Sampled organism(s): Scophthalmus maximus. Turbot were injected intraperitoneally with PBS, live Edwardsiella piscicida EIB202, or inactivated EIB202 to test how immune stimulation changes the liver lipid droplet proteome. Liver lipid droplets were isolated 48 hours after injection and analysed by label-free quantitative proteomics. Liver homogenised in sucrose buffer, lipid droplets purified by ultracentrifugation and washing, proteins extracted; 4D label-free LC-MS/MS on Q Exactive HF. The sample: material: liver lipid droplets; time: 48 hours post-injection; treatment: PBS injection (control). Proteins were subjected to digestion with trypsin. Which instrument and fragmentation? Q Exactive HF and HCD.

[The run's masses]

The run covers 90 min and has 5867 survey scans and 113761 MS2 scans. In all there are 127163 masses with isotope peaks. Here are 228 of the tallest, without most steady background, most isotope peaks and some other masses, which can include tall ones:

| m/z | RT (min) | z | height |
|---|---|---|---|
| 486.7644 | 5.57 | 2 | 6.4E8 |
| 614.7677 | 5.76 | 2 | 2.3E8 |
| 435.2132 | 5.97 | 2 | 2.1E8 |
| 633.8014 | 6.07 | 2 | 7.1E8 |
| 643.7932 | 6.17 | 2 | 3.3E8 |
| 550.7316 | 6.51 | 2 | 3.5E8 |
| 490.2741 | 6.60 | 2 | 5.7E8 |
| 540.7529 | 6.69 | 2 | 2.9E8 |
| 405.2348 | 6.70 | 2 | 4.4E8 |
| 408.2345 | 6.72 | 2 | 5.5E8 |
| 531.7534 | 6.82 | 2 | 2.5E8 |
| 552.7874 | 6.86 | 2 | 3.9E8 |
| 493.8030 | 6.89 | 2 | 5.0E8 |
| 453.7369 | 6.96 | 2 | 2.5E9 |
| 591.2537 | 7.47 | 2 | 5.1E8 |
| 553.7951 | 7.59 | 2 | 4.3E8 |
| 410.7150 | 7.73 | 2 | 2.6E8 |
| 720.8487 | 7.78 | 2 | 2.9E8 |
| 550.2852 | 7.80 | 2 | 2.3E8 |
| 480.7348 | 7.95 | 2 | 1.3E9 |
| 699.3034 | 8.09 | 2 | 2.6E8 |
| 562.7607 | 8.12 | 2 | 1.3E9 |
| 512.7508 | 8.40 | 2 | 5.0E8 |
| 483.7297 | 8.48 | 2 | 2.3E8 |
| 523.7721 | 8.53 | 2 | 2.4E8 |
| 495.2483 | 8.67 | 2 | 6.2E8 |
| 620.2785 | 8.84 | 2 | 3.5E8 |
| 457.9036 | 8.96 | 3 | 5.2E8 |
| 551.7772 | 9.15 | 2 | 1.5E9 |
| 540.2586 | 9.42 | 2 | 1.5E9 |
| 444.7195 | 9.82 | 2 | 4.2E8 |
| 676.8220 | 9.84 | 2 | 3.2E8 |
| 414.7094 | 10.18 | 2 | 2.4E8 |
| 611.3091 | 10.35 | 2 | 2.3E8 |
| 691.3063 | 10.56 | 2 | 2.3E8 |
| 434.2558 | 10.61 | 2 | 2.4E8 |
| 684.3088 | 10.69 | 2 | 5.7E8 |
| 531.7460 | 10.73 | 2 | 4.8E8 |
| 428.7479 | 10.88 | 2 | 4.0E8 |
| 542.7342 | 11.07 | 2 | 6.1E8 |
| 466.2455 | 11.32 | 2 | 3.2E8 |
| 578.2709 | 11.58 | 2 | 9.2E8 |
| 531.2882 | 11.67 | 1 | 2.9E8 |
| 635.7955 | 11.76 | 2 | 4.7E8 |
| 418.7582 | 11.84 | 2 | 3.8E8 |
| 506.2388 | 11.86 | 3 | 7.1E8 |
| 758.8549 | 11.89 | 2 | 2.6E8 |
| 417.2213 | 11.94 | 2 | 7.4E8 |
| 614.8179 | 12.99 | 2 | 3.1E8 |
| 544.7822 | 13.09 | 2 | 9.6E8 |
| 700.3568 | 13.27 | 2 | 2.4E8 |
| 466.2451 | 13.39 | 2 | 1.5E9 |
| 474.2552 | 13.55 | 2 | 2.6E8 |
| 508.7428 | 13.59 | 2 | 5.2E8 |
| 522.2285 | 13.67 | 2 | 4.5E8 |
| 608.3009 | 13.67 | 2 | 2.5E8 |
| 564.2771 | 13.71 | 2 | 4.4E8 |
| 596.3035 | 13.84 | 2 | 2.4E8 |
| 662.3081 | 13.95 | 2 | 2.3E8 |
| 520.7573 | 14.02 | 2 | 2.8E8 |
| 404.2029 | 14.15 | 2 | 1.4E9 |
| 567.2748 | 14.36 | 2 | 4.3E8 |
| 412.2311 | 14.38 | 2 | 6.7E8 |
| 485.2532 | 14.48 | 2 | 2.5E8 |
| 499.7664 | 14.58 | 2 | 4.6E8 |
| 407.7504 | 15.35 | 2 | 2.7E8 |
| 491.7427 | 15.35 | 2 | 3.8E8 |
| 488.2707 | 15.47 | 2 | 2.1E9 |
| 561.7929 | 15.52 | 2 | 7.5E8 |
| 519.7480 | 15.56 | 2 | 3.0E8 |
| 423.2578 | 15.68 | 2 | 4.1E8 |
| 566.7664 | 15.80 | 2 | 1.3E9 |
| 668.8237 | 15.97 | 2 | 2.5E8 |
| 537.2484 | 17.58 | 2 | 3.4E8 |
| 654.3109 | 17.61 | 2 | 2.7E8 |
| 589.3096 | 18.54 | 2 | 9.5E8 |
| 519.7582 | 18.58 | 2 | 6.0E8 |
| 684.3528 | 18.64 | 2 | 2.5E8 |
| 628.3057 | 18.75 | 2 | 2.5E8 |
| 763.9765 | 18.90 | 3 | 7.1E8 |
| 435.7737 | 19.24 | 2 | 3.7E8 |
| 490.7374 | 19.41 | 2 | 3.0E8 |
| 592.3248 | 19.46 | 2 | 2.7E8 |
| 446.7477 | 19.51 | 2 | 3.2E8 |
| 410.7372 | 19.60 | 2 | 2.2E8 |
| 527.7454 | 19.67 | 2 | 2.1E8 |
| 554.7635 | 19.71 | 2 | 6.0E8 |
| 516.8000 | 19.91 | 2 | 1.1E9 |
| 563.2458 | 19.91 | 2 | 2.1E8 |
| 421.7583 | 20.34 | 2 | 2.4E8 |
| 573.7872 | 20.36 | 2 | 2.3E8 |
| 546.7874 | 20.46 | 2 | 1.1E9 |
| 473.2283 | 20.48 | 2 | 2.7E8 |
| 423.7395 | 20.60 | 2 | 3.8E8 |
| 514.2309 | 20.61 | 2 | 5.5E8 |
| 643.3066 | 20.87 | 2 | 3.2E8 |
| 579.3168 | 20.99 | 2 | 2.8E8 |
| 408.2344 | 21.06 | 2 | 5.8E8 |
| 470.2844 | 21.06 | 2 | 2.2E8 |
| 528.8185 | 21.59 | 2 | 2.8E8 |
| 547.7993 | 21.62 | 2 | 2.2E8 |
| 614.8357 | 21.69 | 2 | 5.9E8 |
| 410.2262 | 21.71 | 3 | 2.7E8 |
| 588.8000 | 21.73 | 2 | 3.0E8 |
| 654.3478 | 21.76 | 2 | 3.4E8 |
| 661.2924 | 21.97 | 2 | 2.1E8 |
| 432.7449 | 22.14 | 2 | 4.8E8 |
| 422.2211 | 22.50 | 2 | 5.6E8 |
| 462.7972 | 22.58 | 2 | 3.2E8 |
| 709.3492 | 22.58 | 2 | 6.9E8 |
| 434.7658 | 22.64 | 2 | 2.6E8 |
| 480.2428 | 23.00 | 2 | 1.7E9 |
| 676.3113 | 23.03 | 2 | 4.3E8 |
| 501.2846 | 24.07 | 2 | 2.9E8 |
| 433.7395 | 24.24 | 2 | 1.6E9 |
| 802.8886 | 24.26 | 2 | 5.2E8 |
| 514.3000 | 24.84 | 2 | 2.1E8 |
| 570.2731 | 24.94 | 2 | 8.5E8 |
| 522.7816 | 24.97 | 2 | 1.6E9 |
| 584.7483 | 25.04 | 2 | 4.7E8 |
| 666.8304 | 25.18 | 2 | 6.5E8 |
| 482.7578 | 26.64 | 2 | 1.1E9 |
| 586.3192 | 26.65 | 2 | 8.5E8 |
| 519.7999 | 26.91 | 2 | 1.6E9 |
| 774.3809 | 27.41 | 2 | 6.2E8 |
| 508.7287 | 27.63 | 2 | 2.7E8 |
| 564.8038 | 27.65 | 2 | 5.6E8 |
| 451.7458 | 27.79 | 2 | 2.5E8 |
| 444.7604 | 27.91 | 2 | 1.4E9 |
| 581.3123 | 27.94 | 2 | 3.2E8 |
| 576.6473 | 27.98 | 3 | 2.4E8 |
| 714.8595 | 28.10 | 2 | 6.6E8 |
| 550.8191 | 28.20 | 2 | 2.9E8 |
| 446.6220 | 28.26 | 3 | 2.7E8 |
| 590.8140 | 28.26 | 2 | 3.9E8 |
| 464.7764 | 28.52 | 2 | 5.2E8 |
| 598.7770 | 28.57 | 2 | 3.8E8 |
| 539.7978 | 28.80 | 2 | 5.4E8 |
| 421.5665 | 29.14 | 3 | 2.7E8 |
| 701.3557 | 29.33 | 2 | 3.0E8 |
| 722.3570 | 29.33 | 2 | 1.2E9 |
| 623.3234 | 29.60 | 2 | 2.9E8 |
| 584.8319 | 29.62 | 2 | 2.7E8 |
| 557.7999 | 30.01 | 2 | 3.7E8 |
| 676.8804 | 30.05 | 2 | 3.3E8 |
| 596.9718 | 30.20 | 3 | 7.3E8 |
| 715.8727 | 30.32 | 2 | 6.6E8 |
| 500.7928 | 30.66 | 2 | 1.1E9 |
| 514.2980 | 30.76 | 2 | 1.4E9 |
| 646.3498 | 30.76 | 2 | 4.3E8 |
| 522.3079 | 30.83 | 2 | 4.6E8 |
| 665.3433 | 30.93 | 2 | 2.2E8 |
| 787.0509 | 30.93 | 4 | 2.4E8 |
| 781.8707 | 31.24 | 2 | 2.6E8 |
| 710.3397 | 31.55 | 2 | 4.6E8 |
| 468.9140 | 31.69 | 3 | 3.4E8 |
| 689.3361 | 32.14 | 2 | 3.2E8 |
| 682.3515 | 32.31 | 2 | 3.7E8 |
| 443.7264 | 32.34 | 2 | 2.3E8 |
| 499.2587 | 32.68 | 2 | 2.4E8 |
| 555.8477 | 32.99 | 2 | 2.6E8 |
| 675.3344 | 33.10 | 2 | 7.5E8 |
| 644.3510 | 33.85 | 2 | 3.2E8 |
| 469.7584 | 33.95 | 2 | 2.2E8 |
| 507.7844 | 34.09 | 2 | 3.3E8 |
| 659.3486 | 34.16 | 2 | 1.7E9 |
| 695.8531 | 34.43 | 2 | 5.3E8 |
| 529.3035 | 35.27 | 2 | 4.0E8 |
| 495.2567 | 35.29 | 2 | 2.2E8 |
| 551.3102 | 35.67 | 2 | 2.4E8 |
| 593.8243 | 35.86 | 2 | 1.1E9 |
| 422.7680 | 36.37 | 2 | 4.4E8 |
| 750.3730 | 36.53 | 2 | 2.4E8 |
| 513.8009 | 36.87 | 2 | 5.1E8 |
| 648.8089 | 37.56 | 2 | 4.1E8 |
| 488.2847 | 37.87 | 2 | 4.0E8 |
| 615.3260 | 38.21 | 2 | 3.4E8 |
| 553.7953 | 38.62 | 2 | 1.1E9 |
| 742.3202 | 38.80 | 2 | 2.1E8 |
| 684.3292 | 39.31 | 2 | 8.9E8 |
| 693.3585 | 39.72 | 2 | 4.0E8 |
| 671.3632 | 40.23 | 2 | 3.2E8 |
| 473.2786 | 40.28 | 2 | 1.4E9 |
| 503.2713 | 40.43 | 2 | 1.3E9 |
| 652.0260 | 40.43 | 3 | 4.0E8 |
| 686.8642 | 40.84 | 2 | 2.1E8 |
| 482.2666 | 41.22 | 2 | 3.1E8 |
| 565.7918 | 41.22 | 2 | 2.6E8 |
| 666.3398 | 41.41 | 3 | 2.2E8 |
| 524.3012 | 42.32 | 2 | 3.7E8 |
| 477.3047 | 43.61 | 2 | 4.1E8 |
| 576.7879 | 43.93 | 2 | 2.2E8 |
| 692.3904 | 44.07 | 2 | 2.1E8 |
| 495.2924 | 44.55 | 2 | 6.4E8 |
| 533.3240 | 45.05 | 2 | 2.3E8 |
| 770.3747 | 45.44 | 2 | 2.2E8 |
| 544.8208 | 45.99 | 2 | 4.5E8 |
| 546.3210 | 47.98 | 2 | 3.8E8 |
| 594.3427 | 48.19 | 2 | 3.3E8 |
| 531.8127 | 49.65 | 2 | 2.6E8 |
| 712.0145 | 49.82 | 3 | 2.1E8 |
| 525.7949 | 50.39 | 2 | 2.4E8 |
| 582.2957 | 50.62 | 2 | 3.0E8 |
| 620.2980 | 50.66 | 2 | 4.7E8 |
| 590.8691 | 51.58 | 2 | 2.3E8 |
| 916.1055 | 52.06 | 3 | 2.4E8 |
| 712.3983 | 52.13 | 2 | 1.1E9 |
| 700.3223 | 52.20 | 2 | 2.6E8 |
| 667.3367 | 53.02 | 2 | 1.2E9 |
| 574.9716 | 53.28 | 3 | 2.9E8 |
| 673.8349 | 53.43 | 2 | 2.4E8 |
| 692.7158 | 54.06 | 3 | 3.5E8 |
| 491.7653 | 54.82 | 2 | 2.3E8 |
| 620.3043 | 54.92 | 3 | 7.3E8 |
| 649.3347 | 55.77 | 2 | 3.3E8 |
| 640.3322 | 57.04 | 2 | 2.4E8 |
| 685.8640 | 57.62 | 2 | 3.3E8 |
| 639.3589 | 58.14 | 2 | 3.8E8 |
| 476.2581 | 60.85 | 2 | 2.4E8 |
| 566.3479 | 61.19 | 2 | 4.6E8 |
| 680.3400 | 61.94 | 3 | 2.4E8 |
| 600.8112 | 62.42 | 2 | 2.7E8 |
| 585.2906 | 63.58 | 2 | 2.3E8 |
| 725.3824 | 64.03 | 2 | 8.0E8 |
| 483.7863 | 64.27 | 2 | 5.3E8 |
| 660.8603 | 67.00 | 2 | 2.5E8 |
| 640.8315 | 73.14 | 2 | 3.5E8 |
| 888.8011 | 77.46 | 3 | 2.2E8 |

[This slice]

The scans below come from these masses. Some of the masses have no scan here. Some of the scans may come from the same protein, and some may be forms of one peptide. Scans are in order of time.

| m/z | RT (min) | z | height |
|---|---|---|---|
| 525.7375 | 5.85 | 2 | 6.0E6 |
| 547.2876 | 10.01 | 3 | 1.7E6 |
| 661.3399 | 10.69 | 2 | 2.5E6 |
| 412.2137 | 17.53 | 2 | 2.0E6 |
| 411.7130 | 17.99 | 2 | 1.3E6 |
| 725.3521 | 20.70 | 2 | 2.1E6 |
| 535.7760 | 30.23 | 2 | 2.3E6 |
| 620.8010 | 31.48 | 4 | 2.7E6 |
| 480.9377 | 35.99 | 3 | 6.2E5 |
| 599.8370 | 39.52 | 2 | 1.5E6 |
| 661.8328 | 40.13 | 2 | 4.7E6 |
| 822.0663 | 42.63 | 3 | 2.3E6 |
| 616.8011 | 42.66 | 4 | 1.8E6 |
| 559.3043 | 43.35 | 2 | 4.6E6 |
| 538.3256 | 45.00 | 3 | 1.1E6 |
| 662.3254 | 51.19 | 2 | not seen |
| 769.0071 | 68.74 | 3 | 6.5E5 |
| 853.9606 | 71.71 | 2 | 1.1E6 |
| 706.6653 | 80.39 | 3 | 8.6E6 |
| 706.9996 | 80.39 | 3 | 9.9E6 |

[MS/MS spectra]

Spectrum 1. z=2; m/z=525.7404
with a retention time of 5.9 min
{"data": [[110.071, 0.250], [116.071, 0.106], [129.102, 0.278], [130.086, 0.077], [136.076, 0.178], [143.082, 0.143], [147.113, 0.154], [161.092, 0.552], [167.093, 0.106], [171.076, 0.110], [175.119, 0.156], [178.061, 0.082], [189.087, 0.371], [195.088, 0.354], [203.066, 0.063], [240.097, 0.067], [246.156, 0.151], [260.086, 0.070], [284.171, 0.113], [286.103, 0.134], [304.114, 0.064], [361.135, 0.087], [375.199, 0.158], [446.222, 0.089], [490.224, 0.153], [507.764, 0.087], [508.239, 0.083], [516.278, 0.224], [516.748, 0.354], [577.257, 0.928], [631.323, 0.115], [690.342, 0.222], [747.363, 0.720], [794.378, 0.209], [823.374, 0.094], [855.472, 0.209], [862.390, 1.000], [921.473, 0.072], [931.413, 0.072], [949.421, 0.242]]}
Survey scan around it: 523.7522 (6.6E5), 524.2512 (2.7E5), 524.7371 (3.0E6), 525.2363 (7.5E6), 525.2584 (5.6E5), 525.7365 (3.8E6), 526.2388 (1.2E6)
Peptide call: TSDGLSDEAR
Probability correct: 99%
From: Tyrosine 3-monooxygenase/tryptophan 5-monooxygenase activation protein zeta (LOC118299036, A0A2U9AZT9)
Assignments:
y8	862.390
y5	577.257
y7	747.363
a2	161.092
b2	189.087
y9	949.421
y6	690.342
y3	375.199
y1	175.119
y4	490.224
y2	246.156
b3-H2O	286.103
b2-H2O	171.076
b4	361.135
y9-H2O	931.413
internal-SDG	260.086
b3	304.114
internal-SD	203.066

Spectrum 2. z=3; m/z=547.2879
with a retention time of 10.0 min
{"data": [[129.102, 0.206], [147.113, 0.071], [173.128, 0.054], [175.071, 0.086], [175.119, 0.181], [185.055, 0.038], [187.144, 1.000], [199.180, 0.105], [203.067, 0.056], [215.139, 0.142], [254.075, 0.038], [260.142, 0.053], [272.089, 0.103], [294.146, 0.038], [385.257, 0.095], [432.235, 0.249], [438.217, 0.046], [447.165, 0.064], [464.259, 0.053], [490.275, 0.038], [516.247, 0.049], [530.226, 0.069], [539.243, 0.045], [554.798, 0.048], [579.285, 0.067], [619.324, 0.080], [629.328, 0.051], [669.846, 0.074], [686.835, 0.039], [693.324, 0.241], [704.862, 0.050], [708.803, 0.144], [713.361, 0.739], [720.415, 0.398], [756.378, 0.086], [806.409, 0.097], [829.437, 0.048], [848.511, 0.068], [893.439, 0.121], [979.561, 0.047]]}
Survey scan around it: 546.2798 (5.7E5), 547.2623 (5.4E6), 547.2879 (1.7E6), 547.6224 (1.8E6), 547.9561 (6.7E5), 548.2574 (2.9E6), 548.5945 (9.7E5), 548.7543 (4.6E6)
Peptide call: TISTEEMKPTHPIR
Probability correct: 99%
From: Tyrosine 3-monooxygenase/tryptophan 5-monooxygenase activation protein zeta (LOC118299036, A0A2U9AZT9)
Assignments:
a2	187.144
y12++	713.361
y6	720.415
y1	175.119
b2	215.139
y3	385.257
y10++	619.324
y11++	669.846
y7	848.511
internal-MK	260.142
internal-KPTH	464.259
y9++	554.798
y8	979.561
y8++	490.275

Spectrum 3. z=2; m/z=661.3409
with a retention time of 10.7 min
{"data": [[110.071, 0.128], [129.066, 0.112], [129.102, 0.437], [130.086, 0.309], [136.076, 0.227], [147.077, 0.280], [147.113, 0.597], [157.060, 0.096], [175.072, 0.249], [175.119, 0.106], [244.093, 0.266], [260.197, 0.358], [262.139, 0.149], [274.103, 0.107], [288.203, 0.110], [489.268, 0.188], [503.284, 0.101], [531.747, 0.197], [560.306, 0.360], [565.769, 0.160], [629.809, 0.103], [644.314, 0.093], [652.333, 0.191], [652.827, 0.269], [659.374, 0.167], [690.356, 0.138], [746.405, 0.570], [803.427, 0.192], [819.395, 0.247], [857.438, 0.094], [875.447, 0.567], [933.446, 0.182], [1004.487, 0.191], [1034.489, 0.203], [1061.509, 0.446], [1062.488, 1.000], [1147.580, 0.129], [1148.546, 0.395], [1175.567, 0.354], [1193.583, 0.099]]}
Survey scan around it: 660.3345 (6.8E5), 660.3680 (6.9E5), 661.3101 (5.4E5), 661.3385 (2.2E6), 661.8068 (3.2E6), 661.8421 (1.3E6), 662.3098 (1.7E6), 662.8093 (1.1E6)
Peptide call: YREQIENELK
Probability correct: 99%
From: Tyrosine 3-monooxygenase/tryptophan 5-monooxygenase activation protein zeta (LOC118299036, A0A2U9AZT9)
Assignments:
b8	1062.488
y1	147.113
y1-H2O	129.102
y2	260.197
b9	1175.567
y1-NH3	130.086
precursor-NH3++	652.827
internal-EN	244.093
b6	819.395
imm(Y)	136.076
a8	1034.489
b8++	531.747
precursor-H2O++	652.333
b7	933.446
b5	690.356
a9	1147.580
y4	503.284
Probable second peptide in the scan: SSSGEESVANLDK [z=2] - b2 175.072, y2 262.139, y4 489.268, y5 560.306, y6 659.374, y7 746.405, y8 875.447, y9 1004.487, y10 1061.509, y11 1148.546

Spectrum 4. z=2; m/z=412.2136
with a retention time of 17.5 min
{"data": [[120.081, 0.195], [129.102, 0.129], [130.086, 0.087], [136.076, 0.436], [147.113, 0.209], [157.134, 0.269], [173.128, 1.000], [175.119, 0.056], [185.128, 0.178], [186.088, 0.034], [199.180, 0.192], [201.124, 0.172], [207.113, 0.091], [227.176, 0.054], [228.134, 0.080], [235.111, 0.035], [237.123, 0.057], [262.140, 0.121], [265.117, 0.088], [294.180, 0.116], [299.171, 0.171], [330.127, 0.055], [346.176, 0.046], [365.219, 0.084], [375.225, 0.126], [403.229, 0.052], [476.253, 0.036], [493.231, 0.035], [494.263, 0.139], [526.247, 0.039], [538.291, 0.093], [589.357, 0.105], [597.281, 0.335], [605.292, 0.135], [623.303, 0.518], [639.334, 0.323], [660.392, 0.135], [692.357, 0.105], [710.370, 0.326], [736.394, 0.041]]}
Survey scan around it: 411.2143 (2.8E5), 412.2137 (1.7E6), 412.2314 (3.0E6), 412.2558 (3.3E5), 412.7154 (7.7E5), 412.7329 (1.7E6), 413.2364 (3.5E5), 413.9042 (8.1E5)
Peptide call: SLEEAFK
Probability correct: 99%
From: Transmembrane protein 214 (TMEM214, A0A8D3BK98)
Assignments:
a2	173.128
y5	623.303
y1	147.113
imm(F)	120.081
b2	201.124
y4	494.263
y5-H2O	605.292
y1-H2O	129.102
y2	294.180
y1-NH3	130.086
y3	365.219
internal-EEA	330.127
y6	736.394
y4-H2O	476.253

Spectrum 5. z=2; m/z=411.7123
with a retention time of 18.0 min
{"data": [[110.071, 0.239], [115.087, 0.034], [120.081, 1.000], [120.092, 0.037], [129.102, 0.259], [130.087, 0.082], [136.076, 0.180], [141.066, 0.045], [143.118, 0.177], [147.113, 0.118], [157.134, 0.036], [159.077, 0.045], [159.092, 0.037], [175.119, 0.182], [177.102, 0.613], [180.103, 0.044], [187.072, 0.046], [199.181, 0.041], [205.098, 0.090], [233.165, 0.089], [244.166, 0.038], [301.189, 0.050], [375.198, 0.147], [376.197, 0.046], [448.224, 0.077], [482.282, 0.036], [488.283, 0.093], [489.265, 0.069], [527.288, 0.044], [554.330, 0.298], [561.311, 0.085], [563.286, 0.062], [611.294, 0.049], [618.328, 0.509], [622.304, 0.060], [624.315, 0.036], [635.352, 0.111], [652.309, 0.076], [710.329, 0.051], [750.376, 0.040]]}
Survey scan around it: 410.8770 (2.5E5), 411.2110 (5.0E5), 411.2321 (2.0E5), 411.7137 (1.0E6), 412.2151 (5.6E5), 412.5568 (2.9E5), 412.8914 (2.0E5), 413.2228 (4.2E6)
Peptide call: GFGIM[+15.9949]GPK
Probability correct: 99%
From: Transmembrane protein 214 (TMEM214, A0A8D3BK98)
Assignments:
imm(F)	120.081
a2	177.102
y6	618.328
y6-CH4SO	554.330
y1-H2O	129.102
y1	147.113
b2	205.098
y5	561.311
y1-NH3	130.087
y4	448.224
y3	301.189
y2	244.166

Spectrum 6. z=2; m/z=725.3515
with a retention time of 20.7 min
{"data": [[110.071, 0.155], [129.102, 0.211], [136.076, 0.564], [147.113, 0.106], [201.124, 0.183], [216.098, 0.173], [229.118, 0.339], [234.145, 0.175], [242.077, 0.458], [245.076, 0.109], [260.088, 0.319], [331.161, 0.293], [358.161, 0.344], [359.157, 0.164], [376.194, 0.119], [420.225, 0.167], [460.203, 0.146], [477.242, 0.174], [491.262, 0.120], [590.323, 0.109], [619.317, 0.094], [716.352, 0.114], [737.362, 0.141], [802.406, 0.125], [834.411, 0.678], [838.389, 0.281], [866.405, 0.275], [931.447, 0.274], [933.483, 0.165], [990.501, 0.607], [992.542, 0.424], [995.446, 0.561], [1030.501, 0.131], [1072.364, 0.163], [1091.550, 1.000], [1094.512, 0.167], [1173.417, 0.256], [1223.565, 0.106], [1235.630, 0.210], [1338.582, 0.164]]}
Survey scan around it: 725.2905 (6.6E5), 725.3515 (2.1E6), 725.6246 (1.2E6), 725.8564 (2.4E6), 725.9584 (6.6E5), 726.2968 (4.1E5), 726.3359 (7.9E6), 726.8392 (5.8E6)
Peptide call: DSGVTGVSQQAWSK
Probability correct: 99%
From: Transmembrane protein 214 (TMEM214, A0A8D3BK98)
Assignments:
y10	1091.550
y7	834.411
y9	990.501
b3-H2O	242.077
b3	260.088
a4	331.161
y1-H2O	129.102
internal-VT	201.124
y2	234.145
internal-SQ	216.098
y3	420.225
y8	933.483
b4	359.157
b5	460.203
y4	491.262
precursor-H2O++	716.352
y1	147.113
y5	619.317
Probable second peptide in the scan: IDEVEEM[+15.9949]LTSNR [z=2] - b2 229.118, b3 358.161, y3 376.194, y4 477.242, y5 590.323, y6 737.362, y7 866.405, y8 995.446, y9 1094.512, y10 1223.565, y11 1338.582

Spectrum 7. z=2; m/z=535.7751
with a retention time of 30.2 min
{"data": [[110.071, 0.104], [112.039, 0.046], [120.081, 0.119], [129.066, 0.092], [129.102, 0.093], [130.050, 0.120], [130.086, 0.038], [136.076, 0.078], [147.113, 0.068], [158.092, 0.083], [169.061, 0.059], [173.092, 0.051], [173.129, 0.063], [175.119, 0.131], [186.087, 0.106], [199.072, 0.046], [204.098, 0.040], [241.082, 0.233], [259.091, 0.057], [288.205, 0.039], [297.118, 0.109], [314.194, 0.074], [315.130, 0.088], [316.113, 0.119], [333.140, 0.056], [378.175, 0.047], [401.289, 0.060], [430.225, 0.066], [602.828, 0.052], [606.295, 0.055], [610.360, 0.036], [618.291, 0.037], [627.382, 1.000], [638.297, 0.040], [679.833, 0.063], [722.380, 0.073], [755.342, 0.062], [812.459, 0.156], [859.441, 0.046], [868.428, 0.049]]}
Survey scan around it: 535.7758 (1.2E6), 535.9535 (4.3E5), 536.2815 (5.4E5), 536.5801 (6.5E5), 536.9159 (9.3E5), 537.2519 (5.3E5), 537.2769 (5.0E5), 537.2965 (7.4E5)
Peptide call: [+42.0106]-SEGQPELLR
Probability correct: 99%
From: Tyrosine 3-monooxygenase/tryptophan 5-monooxygenase activation protein zeta (LOC118299036, A0A2U9AZT9)
Assignments:
y5	627.382
b2-H2O	241.082
y7	812.459
y1	175.119
b1	130.050
b3	316.113
internal-EGQ-H2O	297.118
internal-GQ	186.087
internal-EGQ	315.130
y1-NH3	158.092
y5++	314.194
y3	401.289
b2	259.091
y2	288.205
y5-NH3	610.360

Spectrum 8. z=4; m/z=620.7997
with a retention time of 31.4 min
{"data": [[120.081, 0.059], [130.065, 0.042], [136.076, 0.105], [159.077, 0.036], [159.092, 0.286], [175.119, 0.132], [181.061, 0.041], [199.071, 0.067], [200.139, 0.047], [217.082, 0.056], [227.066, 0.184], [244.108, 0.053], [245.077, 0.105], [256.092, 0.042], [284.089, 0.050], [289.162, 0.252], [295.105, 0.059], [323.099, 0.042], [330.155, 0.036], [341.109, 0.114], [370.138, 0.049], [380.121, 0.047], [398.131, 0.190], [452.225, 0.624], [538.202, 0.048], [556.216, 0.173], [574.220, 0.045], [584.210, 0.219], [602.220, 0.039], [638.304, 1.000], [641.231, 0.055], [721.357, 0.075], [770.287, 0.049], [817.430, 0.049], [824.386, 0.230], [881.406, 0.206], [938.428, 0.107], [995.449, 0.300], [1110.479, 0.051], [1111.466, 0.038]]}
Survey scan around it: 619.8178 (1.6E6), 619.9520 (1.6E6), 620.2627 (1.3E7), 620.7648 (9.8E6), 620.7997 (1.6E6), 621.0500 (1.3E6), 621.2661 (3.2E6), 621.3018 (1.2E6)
Peptide call: DAYQEAFTISTEEM[+15.9949]KPTHPIR
Probability correct: 60%
Other candidates: something unlisted, 40%
From: Tyrosine 3-monooxygenase/tryptophan 5-monooxygenase activation protein zeta (LOC118299036, A0A2U9AZT9), if the peptide is right
Assignments:
y11+++	452.225
y1	175.119
imm(Y)	136.076
y12++	721.357
imm(F)	120.081
a2	159.077
Probable second peptide in the scan: EDGGGWWYNR [z=2] - b2 245.077, y2 289.162, b6 602.220, y4 638.304, y5 824.386, y6 881.406, y7 938.428, y8 995.449, y9 1110.479

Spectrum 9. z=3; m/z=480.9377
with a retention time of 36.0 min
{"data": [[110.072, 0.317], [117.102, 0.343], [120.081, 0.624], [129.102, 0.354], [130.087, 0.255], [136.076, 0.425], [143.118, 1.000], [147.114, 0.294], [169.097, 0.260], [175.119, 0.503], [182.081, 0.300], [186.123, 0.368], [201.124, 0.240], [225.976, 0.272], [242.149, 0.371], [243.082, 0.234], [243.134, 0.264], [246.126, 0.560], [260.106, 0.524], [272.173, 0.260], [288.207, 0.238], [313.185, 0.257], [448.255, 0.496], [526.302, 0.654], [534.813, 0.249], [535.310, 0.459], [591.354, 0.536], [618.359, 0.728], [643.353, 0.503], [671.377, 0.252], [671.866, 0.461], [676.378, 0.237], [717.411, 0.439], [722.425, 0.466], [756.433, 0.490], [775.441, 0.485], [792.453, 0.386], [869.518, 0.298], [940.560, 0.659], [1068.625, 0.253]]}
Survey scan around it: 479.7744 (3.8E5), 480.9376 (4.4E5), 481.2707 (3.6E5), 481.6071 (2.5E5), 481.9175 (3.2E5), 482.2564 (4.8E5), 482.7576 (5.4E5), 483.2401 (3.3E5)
Peptide call: VC[+57.0215]IQAILQDKPR
Probability correct: 99%
From: Transmembrane protein 214 (TMEM214, A0A8D3BK98)
Assignments:
y8	940.560
y9-NH3++	526.302
y10++	591.354
b2	260.106
y1	175.119
y5	643.353
y6	756.433
y7	869.518
y2	272.173
internal-IQA	313.185
y9	1068.625
y11++	671.377
y9++	534.813

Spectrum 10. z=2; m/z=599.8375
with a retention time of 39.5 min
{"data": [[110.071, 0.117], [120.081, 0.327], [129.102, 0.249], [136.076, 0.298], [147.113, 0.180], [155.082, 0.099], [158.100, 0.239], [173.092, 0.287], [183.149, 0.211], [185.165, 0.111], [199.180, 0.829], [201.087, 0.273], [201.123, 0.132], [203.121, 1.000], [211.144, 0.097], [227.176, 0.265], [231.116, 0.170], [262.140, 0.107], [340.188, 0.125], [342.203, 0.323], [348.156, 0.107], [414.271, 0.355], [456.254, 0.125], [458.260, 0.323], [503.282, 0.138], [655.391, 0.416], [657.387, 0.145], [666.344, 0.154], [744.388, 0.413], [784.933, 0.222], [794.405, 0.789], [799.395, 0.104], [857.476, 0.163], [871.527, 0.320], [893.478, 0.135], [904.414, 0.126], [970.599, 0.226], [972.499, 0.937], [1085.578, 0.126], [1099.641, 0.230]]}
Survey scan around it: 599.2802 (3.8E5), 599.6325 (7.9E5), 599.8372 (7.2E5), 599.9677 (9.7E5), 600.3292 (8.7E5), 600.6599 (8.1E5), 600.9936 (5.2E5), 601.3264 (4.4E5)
Peptide call: IIDISQDPLGK
Probability correct: 99%
From: Alpha-galactosidase (GLA, A0A2U9C5M9)
Assignments:
y9	972.499
a2	199.180
y7	744.388
y4	414.271
b3	342.203
b2	227.176
y1-H2O	129.102
y1	147.113
y8	857.476
y10	1085.578
Probable second peptide in the scan: MVDGSPIEVTLAKPVDK [z=3] - b2 231.116, y2 262.140, y4 458.260, y8 871.527, y9 970.599, y10 1099.641

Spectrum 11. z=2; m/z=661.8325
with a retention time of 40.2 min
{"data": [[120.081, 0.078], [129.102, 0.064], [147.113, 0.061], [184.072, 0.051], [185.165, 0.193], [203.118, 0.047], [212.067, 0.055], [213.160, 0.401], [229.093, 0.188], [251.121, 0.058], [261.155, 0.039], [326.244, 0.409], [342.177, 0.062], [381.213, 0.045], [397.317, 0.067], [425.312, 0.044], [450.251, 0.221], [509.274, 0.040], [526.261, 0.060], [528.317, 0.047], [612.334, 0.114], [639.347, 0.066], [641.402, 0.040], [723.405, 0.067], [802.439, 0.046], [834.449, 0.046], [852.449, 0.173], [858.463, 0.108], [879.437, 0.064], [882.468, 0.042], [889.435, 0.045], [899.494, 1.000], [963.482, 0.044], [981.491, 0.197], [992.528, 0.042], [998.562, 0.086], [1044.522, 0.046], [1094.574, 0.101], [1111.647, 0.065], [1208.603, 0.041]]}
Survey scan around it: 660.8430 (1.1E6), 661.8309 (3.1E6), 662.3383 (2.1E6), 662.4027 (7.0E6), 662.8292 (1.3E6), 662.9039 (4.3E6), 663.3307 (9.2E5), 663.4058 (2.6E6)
Peptide call: NNLEETIQSFK
Probability correct: 99%
From: Transmembrane protein 214 (TMEM214, A0A8D3BK98)
Assignments:
y8	981.491
b2	229.093
y7	852.449
y9	1094.574
imm(F)	120.081
y6	723.405
y1-H2O	129.102
b3	342.177
y1	147.113
b2-NH3	212.067
y3	381.213
y8-H2O	963.482
y10	1208.603
y4	509.274
Probable second peptide in the scan: LVLVPGSGQVINK [z=2] - b2 213.160, y2 261.155, b3 326.244, b4 425.312, y8 802.439, y9 899.494, y10 998.562, y11 1111.647

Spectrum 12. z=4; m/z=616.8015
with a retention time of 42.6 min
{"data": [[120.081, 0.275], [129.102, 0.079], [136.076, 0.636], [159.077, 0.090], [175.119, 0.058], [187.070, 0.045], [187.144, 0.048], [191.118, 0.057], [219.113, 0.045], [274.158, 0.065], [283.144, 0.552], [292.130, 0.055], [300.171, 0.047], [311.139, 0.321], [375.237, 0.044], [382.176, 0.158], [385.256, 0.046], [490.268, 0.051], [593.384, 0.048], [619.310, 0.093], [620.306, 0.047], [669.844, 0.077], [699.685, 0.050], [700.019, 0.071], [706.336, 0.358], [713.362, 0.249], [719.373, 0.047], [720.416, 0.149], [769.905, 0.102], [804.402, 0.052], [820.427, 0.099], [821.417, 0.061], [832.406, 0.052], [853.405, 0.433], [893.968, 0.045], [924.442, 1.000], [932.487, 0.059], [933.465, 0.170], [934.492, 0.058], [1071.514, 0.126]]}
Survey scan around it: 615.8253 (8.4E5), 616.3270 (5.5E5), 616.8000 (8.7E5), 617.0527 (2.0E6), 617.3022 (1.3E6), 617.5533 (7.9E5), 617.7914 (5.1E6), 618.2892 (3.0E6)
Relative to scan 2, this peptide measures about 824.34 Da heavier. The peaks in common include scan 2's y1, y3, y6, y11++ and y12++.
Peptide call: DAYQEAFTISTEEMKPTHPIR
Probability correct: 99%
From: Tyrosine 3-monooxygenase/tryptophan 5-monooxygenase activation protein zeta (LOC118299036, A0A2U9AZT9)
Assignments:
imm(Y)	136.076
imm(F)	120.081
y12++	713.362
y6	720.416
y13++	769.905
y14++	820.427
a2	159.077
y11++	669.844
y1	175.119
y3	385.256
b2	187.070
y15++	893.968

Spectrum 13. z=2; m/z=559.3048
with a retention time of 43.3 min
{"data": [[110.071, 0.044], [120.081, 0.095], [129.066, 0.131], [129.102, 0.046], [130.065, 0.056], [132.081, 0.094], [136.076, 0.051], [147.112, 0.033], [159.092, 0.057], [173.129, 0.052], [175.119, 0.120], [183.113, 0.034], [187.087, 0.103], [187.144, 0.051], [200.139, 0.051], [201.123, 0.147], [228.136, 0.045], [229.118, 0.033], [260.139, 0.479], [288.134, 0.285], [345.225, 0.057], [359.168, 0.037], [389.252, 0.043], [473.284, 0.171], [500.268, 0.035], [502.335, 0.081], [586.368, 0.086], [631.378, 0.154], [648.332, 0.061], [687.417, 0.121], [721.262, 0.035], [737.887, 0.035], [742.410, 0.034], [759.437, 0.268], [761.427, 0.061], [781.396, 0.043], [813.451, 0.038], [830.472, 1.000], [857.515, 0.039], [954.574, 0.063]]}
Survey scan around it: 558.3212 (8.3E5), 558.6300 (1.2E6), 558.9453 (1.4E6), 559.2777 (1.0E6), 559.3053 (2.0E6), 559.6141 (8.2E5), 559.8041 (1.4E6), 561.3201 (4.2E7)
Peptide call: TWAQELLTR
Probability correct: 99%
From: Transmembrane protein 214 (TMEM214, A0A8D3BK98)
Assignments:
y7	830.472
a2	260.139
b2	288.134
y6	759.437
y5	631.378
y1	175.119
y4	502.335
imm(W)	159.092
y3	389.252
y7-NH3	813.451
b3	359.168
y8-NH3++	500.268
y6-NH3	742.410
Probable second peptide in the scan: DLNC[+57.0215]M[+15.9949]APGLTIQAVR [z=3] - b2 229.118, y3 345.225, y4 473.284, y5 586.368, y6 687.417, b6 721.262, y8 857.515, y9 954.574

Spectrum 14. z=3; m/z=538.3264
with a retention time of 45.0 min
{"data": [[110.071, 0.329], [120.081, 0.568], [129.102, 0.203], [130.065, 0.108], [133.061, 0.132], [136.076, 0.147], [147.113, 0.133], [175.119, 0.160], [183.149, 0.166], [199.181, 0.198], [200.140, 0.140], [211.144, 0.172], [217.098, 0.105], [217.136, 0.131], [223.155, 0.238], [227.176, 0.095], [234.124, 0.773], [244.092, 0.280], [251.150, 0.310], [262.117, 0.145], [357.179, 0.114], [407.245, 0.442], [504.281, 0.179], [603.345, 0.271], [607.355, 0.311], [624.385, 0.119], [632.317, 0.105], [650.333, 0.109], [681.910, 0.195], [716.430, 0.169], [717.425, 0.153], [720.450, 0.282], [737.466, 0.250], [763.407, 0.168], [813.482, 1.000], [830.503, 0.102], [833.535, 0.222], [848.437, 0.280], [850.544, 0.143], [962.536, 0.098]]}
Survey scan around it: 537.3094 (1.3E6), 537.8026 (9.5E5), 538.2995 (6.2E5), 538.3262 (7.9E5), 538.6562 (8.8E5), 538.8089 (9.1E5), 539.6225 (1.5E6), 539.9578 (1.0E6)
Peptide call: HLPQSSLLLNHLLK
Probability correct: 90%
From: Transmembrane protein 214 (TMEM214, A0A8D3BK98)
Assignments:
imm(H)	110.071
y5-NH3	607.355
b2	251.150
y6-NH3	720.450
y6	737.466
a2	223.155
y7-NH3	833.535
y1-H2O	129.102
y12++	681.910
b7	763.407
y7	850.544
y1	147.113
y5	624.385
b6	650.333
b6-H2O	632.317

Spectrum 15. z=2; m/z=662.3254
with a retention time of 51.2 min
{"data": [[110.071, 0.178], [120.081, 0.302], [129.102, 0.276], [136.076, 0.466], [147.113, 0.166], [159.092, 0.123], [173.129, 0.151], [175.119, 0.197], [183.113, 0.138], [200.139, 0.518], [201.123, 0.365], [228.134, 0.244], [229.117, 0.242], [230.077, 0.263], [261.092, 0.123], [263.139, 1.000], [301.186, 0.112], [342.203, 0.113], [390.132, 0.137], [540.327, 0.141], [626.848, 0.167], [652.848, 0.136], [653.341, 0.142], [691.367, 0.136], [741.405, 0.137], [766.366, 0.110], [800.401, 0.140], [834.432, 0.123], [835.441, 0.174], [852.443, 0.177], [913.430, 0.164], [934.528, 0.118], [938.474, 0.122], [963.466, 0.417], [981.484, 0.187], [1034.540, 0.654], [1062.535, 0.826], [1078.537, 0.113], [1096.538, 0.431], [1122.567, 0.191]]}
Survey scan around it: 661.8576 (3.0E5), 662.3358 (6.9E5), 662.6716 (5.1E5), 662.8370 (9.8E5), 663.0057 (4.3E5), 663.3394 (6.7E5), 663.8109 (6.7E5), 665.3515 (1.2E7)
Compared with scan 11, this peptide measures about 0.99 Da heavier. The peaks in common include that scan's y1, y7 and y8. Shifted by that mass: scan 11's b2 to 230.077.
Peptide call: NN[+0.9840]LEETIQSFK
Probability correct: 70%
Other candidates: N[+0.9840]NLEETIQSFK, 10%; something unlisted, 20%
From: Transmembrane protein 214 (TMEM214, A0A8D3BK98), if the peptide is right
Assignments, assuming the first:
y8-H2O	963.466
imm(F)	120.081
y1-H2O	129.102
b2	230.077
y8	981.484
y7	852.443
y1	147.113
y7-H2O	834.432

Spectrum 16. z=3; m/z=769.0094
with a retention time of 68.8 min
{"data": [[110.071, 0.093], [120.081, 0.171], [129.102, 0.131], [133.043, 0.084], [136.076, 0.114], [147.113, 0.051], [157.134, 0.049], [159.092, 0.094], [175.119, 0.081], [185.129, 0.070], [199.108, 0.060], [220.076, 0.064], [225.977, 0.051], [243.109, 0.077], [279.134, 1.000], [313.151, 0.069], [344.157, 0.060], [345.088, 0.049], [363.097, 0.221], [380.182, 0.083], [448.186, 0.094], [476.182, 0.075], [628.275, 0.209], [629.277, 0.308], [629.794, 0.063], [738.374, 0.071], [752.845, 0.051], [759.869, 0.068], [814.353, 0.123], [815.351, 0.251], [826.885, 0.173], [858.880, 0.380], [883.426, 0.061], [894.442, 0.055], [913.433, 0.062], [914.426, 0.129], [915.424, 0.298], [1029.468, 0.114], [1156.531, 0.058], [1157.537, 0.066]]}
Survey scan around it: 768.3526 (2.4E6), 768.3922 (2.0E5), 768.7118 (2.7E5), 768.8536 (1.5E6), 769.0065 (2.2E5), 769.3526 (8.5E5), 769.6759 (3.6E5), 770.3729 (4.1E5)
Peptide call: C[+57.0215]SDILPDFFDHC[+57.0215]VYTM[+15.9949]LR
Probability correct: 90%
From: Transmembrane protein 214 (TMEM214, A0A8D3BK98)
Assignments:
y13++	858.880
y14++	915.424
b3	363.097
y13-CH4SO++	826.885
imm(F)	120.081
imm(Y)	136.076
a4	448.186
imm(H)	110.071
a1	133.043
y1	175.119
b4	476.182
a2	220.076
y14-CH4SO++	883.426
y11++	752.845
b3-H2O	345.088

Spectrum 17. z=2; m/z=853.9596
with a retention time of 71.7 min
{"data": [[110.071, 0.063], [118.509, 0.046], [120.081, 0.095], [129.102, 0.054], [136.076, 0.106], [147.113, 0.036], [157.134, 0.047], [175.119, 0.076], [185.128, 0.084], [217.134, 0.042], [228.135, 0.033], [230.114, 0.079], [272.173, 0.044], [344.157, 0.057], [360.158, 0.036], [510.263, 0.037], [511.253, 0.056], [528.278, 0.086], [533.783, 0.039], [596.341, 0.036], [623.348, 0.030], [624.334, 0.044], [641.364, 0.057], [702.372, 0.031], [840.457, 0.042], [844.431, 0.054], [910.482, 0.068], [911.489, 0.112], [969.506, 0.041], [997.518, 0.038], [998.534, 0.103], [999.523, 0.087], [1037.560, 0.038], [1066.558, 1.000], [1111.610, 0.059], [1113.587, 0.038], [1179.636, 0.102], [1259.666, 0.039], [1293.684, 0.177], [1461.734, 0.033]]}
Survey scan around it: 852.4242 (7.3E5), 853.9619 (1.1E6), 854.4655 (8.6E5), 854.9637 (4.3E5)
Peptide call: IATQNLPEYFELLR
Probability correct: 99%
From: Transmembrane protein 214 (TMEM214, A0A8D3BK98)
Assignments:
y8	1066.558
y10	1293.684
imm(Y)	136.076
y9	1179.636
imm(F)	120.081
b5	528.278
b2	185.128
internal-TQ	230.114
y1	175.119
b6	641.364
internal-TQN	344.157
b5-NH3	511.253
a2	157.134
b6-NH3	624.334
y6	840.457
y7	969.506
y8++	533.783
b5-H2O	510.263
internal-NL	228.135
y11-H2O++	702.372
b6-H2O	623.348

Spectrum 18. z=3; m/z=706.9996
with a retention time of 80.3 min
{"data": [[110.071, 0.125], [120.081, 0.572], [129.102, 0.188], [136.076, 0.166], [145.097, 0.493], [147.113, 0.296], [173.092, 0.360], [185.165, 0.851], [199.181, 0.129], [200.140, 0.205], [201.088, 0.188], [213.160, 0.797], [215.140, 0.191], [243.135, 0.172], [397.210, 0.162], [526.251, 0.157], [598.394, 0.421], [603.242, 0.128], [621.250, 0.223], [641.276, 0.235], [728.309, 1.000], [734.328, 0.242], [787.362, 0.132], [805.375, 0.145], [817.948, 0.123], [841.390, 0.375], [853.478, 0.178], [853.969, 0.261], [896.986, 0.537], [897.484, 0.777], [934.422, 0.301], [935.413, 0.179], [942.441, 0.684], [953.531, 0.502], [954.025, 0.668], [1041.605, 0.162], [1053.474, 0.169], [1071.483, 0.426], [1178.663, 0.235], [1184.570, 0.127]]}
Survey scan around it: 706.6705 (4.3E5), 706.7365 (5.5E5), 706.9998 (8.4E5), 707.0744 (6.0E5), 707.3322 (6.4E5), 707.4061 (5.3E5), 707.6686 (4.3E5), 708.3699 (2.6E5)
Peptide call: TAFDDAIAELETLSDESYK selected as M+1
Probability correct: 99%
From: Tyrosine 3-monooxygenase/tryptophan 5-monooxygenase activation protein zeta (LOC118299036, A0A2U9AZT9)
Assignments:
y6	728.309
y8	942.441
imm(F)	120.081
a2	145.097
y9	1071.483
y7	841.390
b2	173.092
b9	934.422
y1	147.113
b7	734.328
y5	641.276
b6	621.250
internal-TL	215.140
internal-AE	201.088
y1-H2O	129.102
internal-EL	243.135
y9-H2O	1053.474
imm(Y)	136.076
y3	397.210
y4	526.251
b8	805.375
b8-H2O	787.362
b6-H2O	603.242
y10	1184.570

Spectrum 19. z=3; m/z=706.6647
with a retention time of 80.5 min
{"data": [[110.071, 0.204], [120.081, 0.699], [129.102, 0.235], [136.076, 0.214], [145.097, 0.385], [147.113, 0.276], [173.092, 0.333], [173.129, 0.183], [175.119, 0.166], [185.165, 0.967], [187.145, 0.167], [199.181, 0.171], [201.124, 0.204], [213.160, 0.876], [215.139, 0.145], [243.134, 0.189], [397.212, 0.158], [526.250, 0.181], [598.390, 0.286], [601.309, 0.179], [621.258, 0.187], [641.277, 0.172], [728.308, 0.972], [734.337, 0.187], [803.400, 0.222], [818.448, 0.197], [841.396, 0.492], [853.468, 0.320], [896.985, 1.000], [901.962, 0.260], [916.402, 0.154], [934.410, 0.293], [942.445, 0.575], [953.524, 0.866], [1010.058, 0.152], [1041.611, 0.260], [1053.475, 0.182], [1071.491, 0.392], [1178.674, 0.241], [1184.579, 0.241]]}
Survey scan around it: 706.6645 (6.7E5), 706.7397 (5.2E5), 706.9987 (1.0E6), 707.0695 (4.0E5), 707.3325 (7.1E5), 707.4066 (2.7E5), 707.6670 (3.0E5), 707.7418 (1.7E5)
Peptide call: TAFDDAIAELETLSDESYK
Probability correct: 99%
From: Tyrosine 3-monooxygenase/tryptophan 5-monooxygenase activation protein zeta (LOC118299036, A0A2U9AZT9)
Assignments:
y6	728.308
imm(F)	120.081
y8	942.445
y7	841.396
y9	1071.491
a2	145.097
b2	173.092
b9	934.410
y1	147.113
y10	1184.579
y1-H2O	129.102
imm(Y)	136.076
internal-LS	201.124
internal-EL	243.134
b6	621.258
b7	734.337
internal-LS-CO	173.129
y9-H2O	1053.475
y4	526.250
y5	641.277
internal-TL-CO	187.145
y3	397.212
b9-H2O	916.402
internal-TL	215.139

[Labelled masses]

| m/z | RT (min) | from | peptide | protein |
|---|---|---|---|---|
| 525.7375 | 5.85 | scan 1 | TSDGLSDEAR | Tyrosine 3-monooxygenase/tryptophan 5-monooxygenase activation protein zeta (A0A2U9AZT9) |
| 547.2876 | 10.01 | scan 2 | TISTEEMKPTHPIR | Tyrosine 3-monooxygenase/tryptophan 5-monooxygenase activation protein zeta (A0A2U9AZT9) |
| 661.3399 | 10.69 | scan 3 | YREQIENELK | Tyrosine 3-monooxygenase/tryptophan 5-monooxygenase activation protein zeta (A0A2U9AZT9) |
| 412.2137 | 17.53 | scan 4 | SLEEAFK | TMEM214 |
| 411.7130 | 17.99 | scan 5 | GFGIM[+15.9949]GPK | TMEM214 |
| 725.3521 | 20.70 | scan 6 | DSGVTGVSQQAWSK | TMEM214 |
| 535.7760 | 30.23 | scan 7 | [+42.0106]-SEGQPELLR | Tyrosine 3-monooxygenase/tryptophan 5-monooxygenase activation protein zeta (A0A2U9AZT9) |
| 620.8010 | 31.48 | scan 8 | DAYQEAFTISTEEM[+15.9949]KPTHPIR (uncertain) | Tyrosine 3-monooxygenase/tryptophan 5-monooxygenase activation protein zeta (A0A2U9AZT9), if the peptide is right |
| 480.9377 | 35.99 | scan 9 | VC[+57.0215]IQAILQDKPR | TMEM214 |
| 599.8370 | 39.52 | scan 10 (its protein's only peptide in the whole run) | IIDISQDPLGK | GLA (rests on one peptide) |
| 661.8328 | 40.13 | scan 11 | NNLEETIQSFK | TMEM214 |
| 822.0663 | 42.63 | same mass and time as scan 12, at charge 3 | DAYQEAFTISTEEMKPTHPIR | Tyrosine 3-monooxygenase/tryptophan 5-monooxygenase activation protein zeta (A0A2U9AZT9) |
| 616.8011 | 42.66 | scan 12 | DAYQEAFTISTEEMKPTHPIR | Tyrosine 3-monooxygenase/tryptophan 5-monooxygenase activation protein zeta (A0A2U9AZT9) |
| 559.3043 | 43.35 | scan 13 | TWAQELLTR | TMEM214 |
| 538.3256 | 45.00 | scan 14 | HLPQSSLLLNHLLK | TMEM214 |
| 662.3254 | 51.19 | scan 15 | NN[+0.9840]LEETIQSFK (uncertain) | TMEM214, if the peptide is right |
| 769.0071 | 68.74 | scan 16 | C[+57.0215]SDILPDFFDHC[+57.0215]VYTM[+15.9949]LR | TMEM214 |
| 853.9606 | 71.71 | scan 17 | IATQNLPEYFELLR | TMEM214 |
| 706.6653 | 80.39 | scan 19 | TAFDDAIAELETLSDESYK | Tyrosine 3-monooxygenase/tryptophan 5-monooxygenase activation protein zeta (A0A2U9AZT9) |
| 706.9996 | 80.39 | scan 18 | TAFDDAIAELETLSDESYK selected as M+1 | Tyrosine 3-monooxygenase/tryptophan 5-monooxygenase activation protein zeta (A0A2U9AZT9) |

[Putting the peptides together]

- Scans 1, 2, 3, 7, 12, 18 and 19: 6 peptides of Tyrosine 3-monooxygenase/tryptophan 5-monooxygenase activation protein zeta (LOC118299036, A0A2U9AZT9). These scans cover residues 2-10, 34-43, 84-93, 149-169 and 196-214 of its 246 residues. Scan 8 may belong here too.
- Scans 4, 5, 6, 9, 11, 13, 14, 16 and 17: 9 peptides of Transmembrane protein 214 (TMEM214, A0A8D3BK98). These scans cover residues 110-116, 189-206, 221-246, 311-318, 410-423, 434-444, 516-529 and 678-686 of its 687 residues. Scan 15 may belong here too.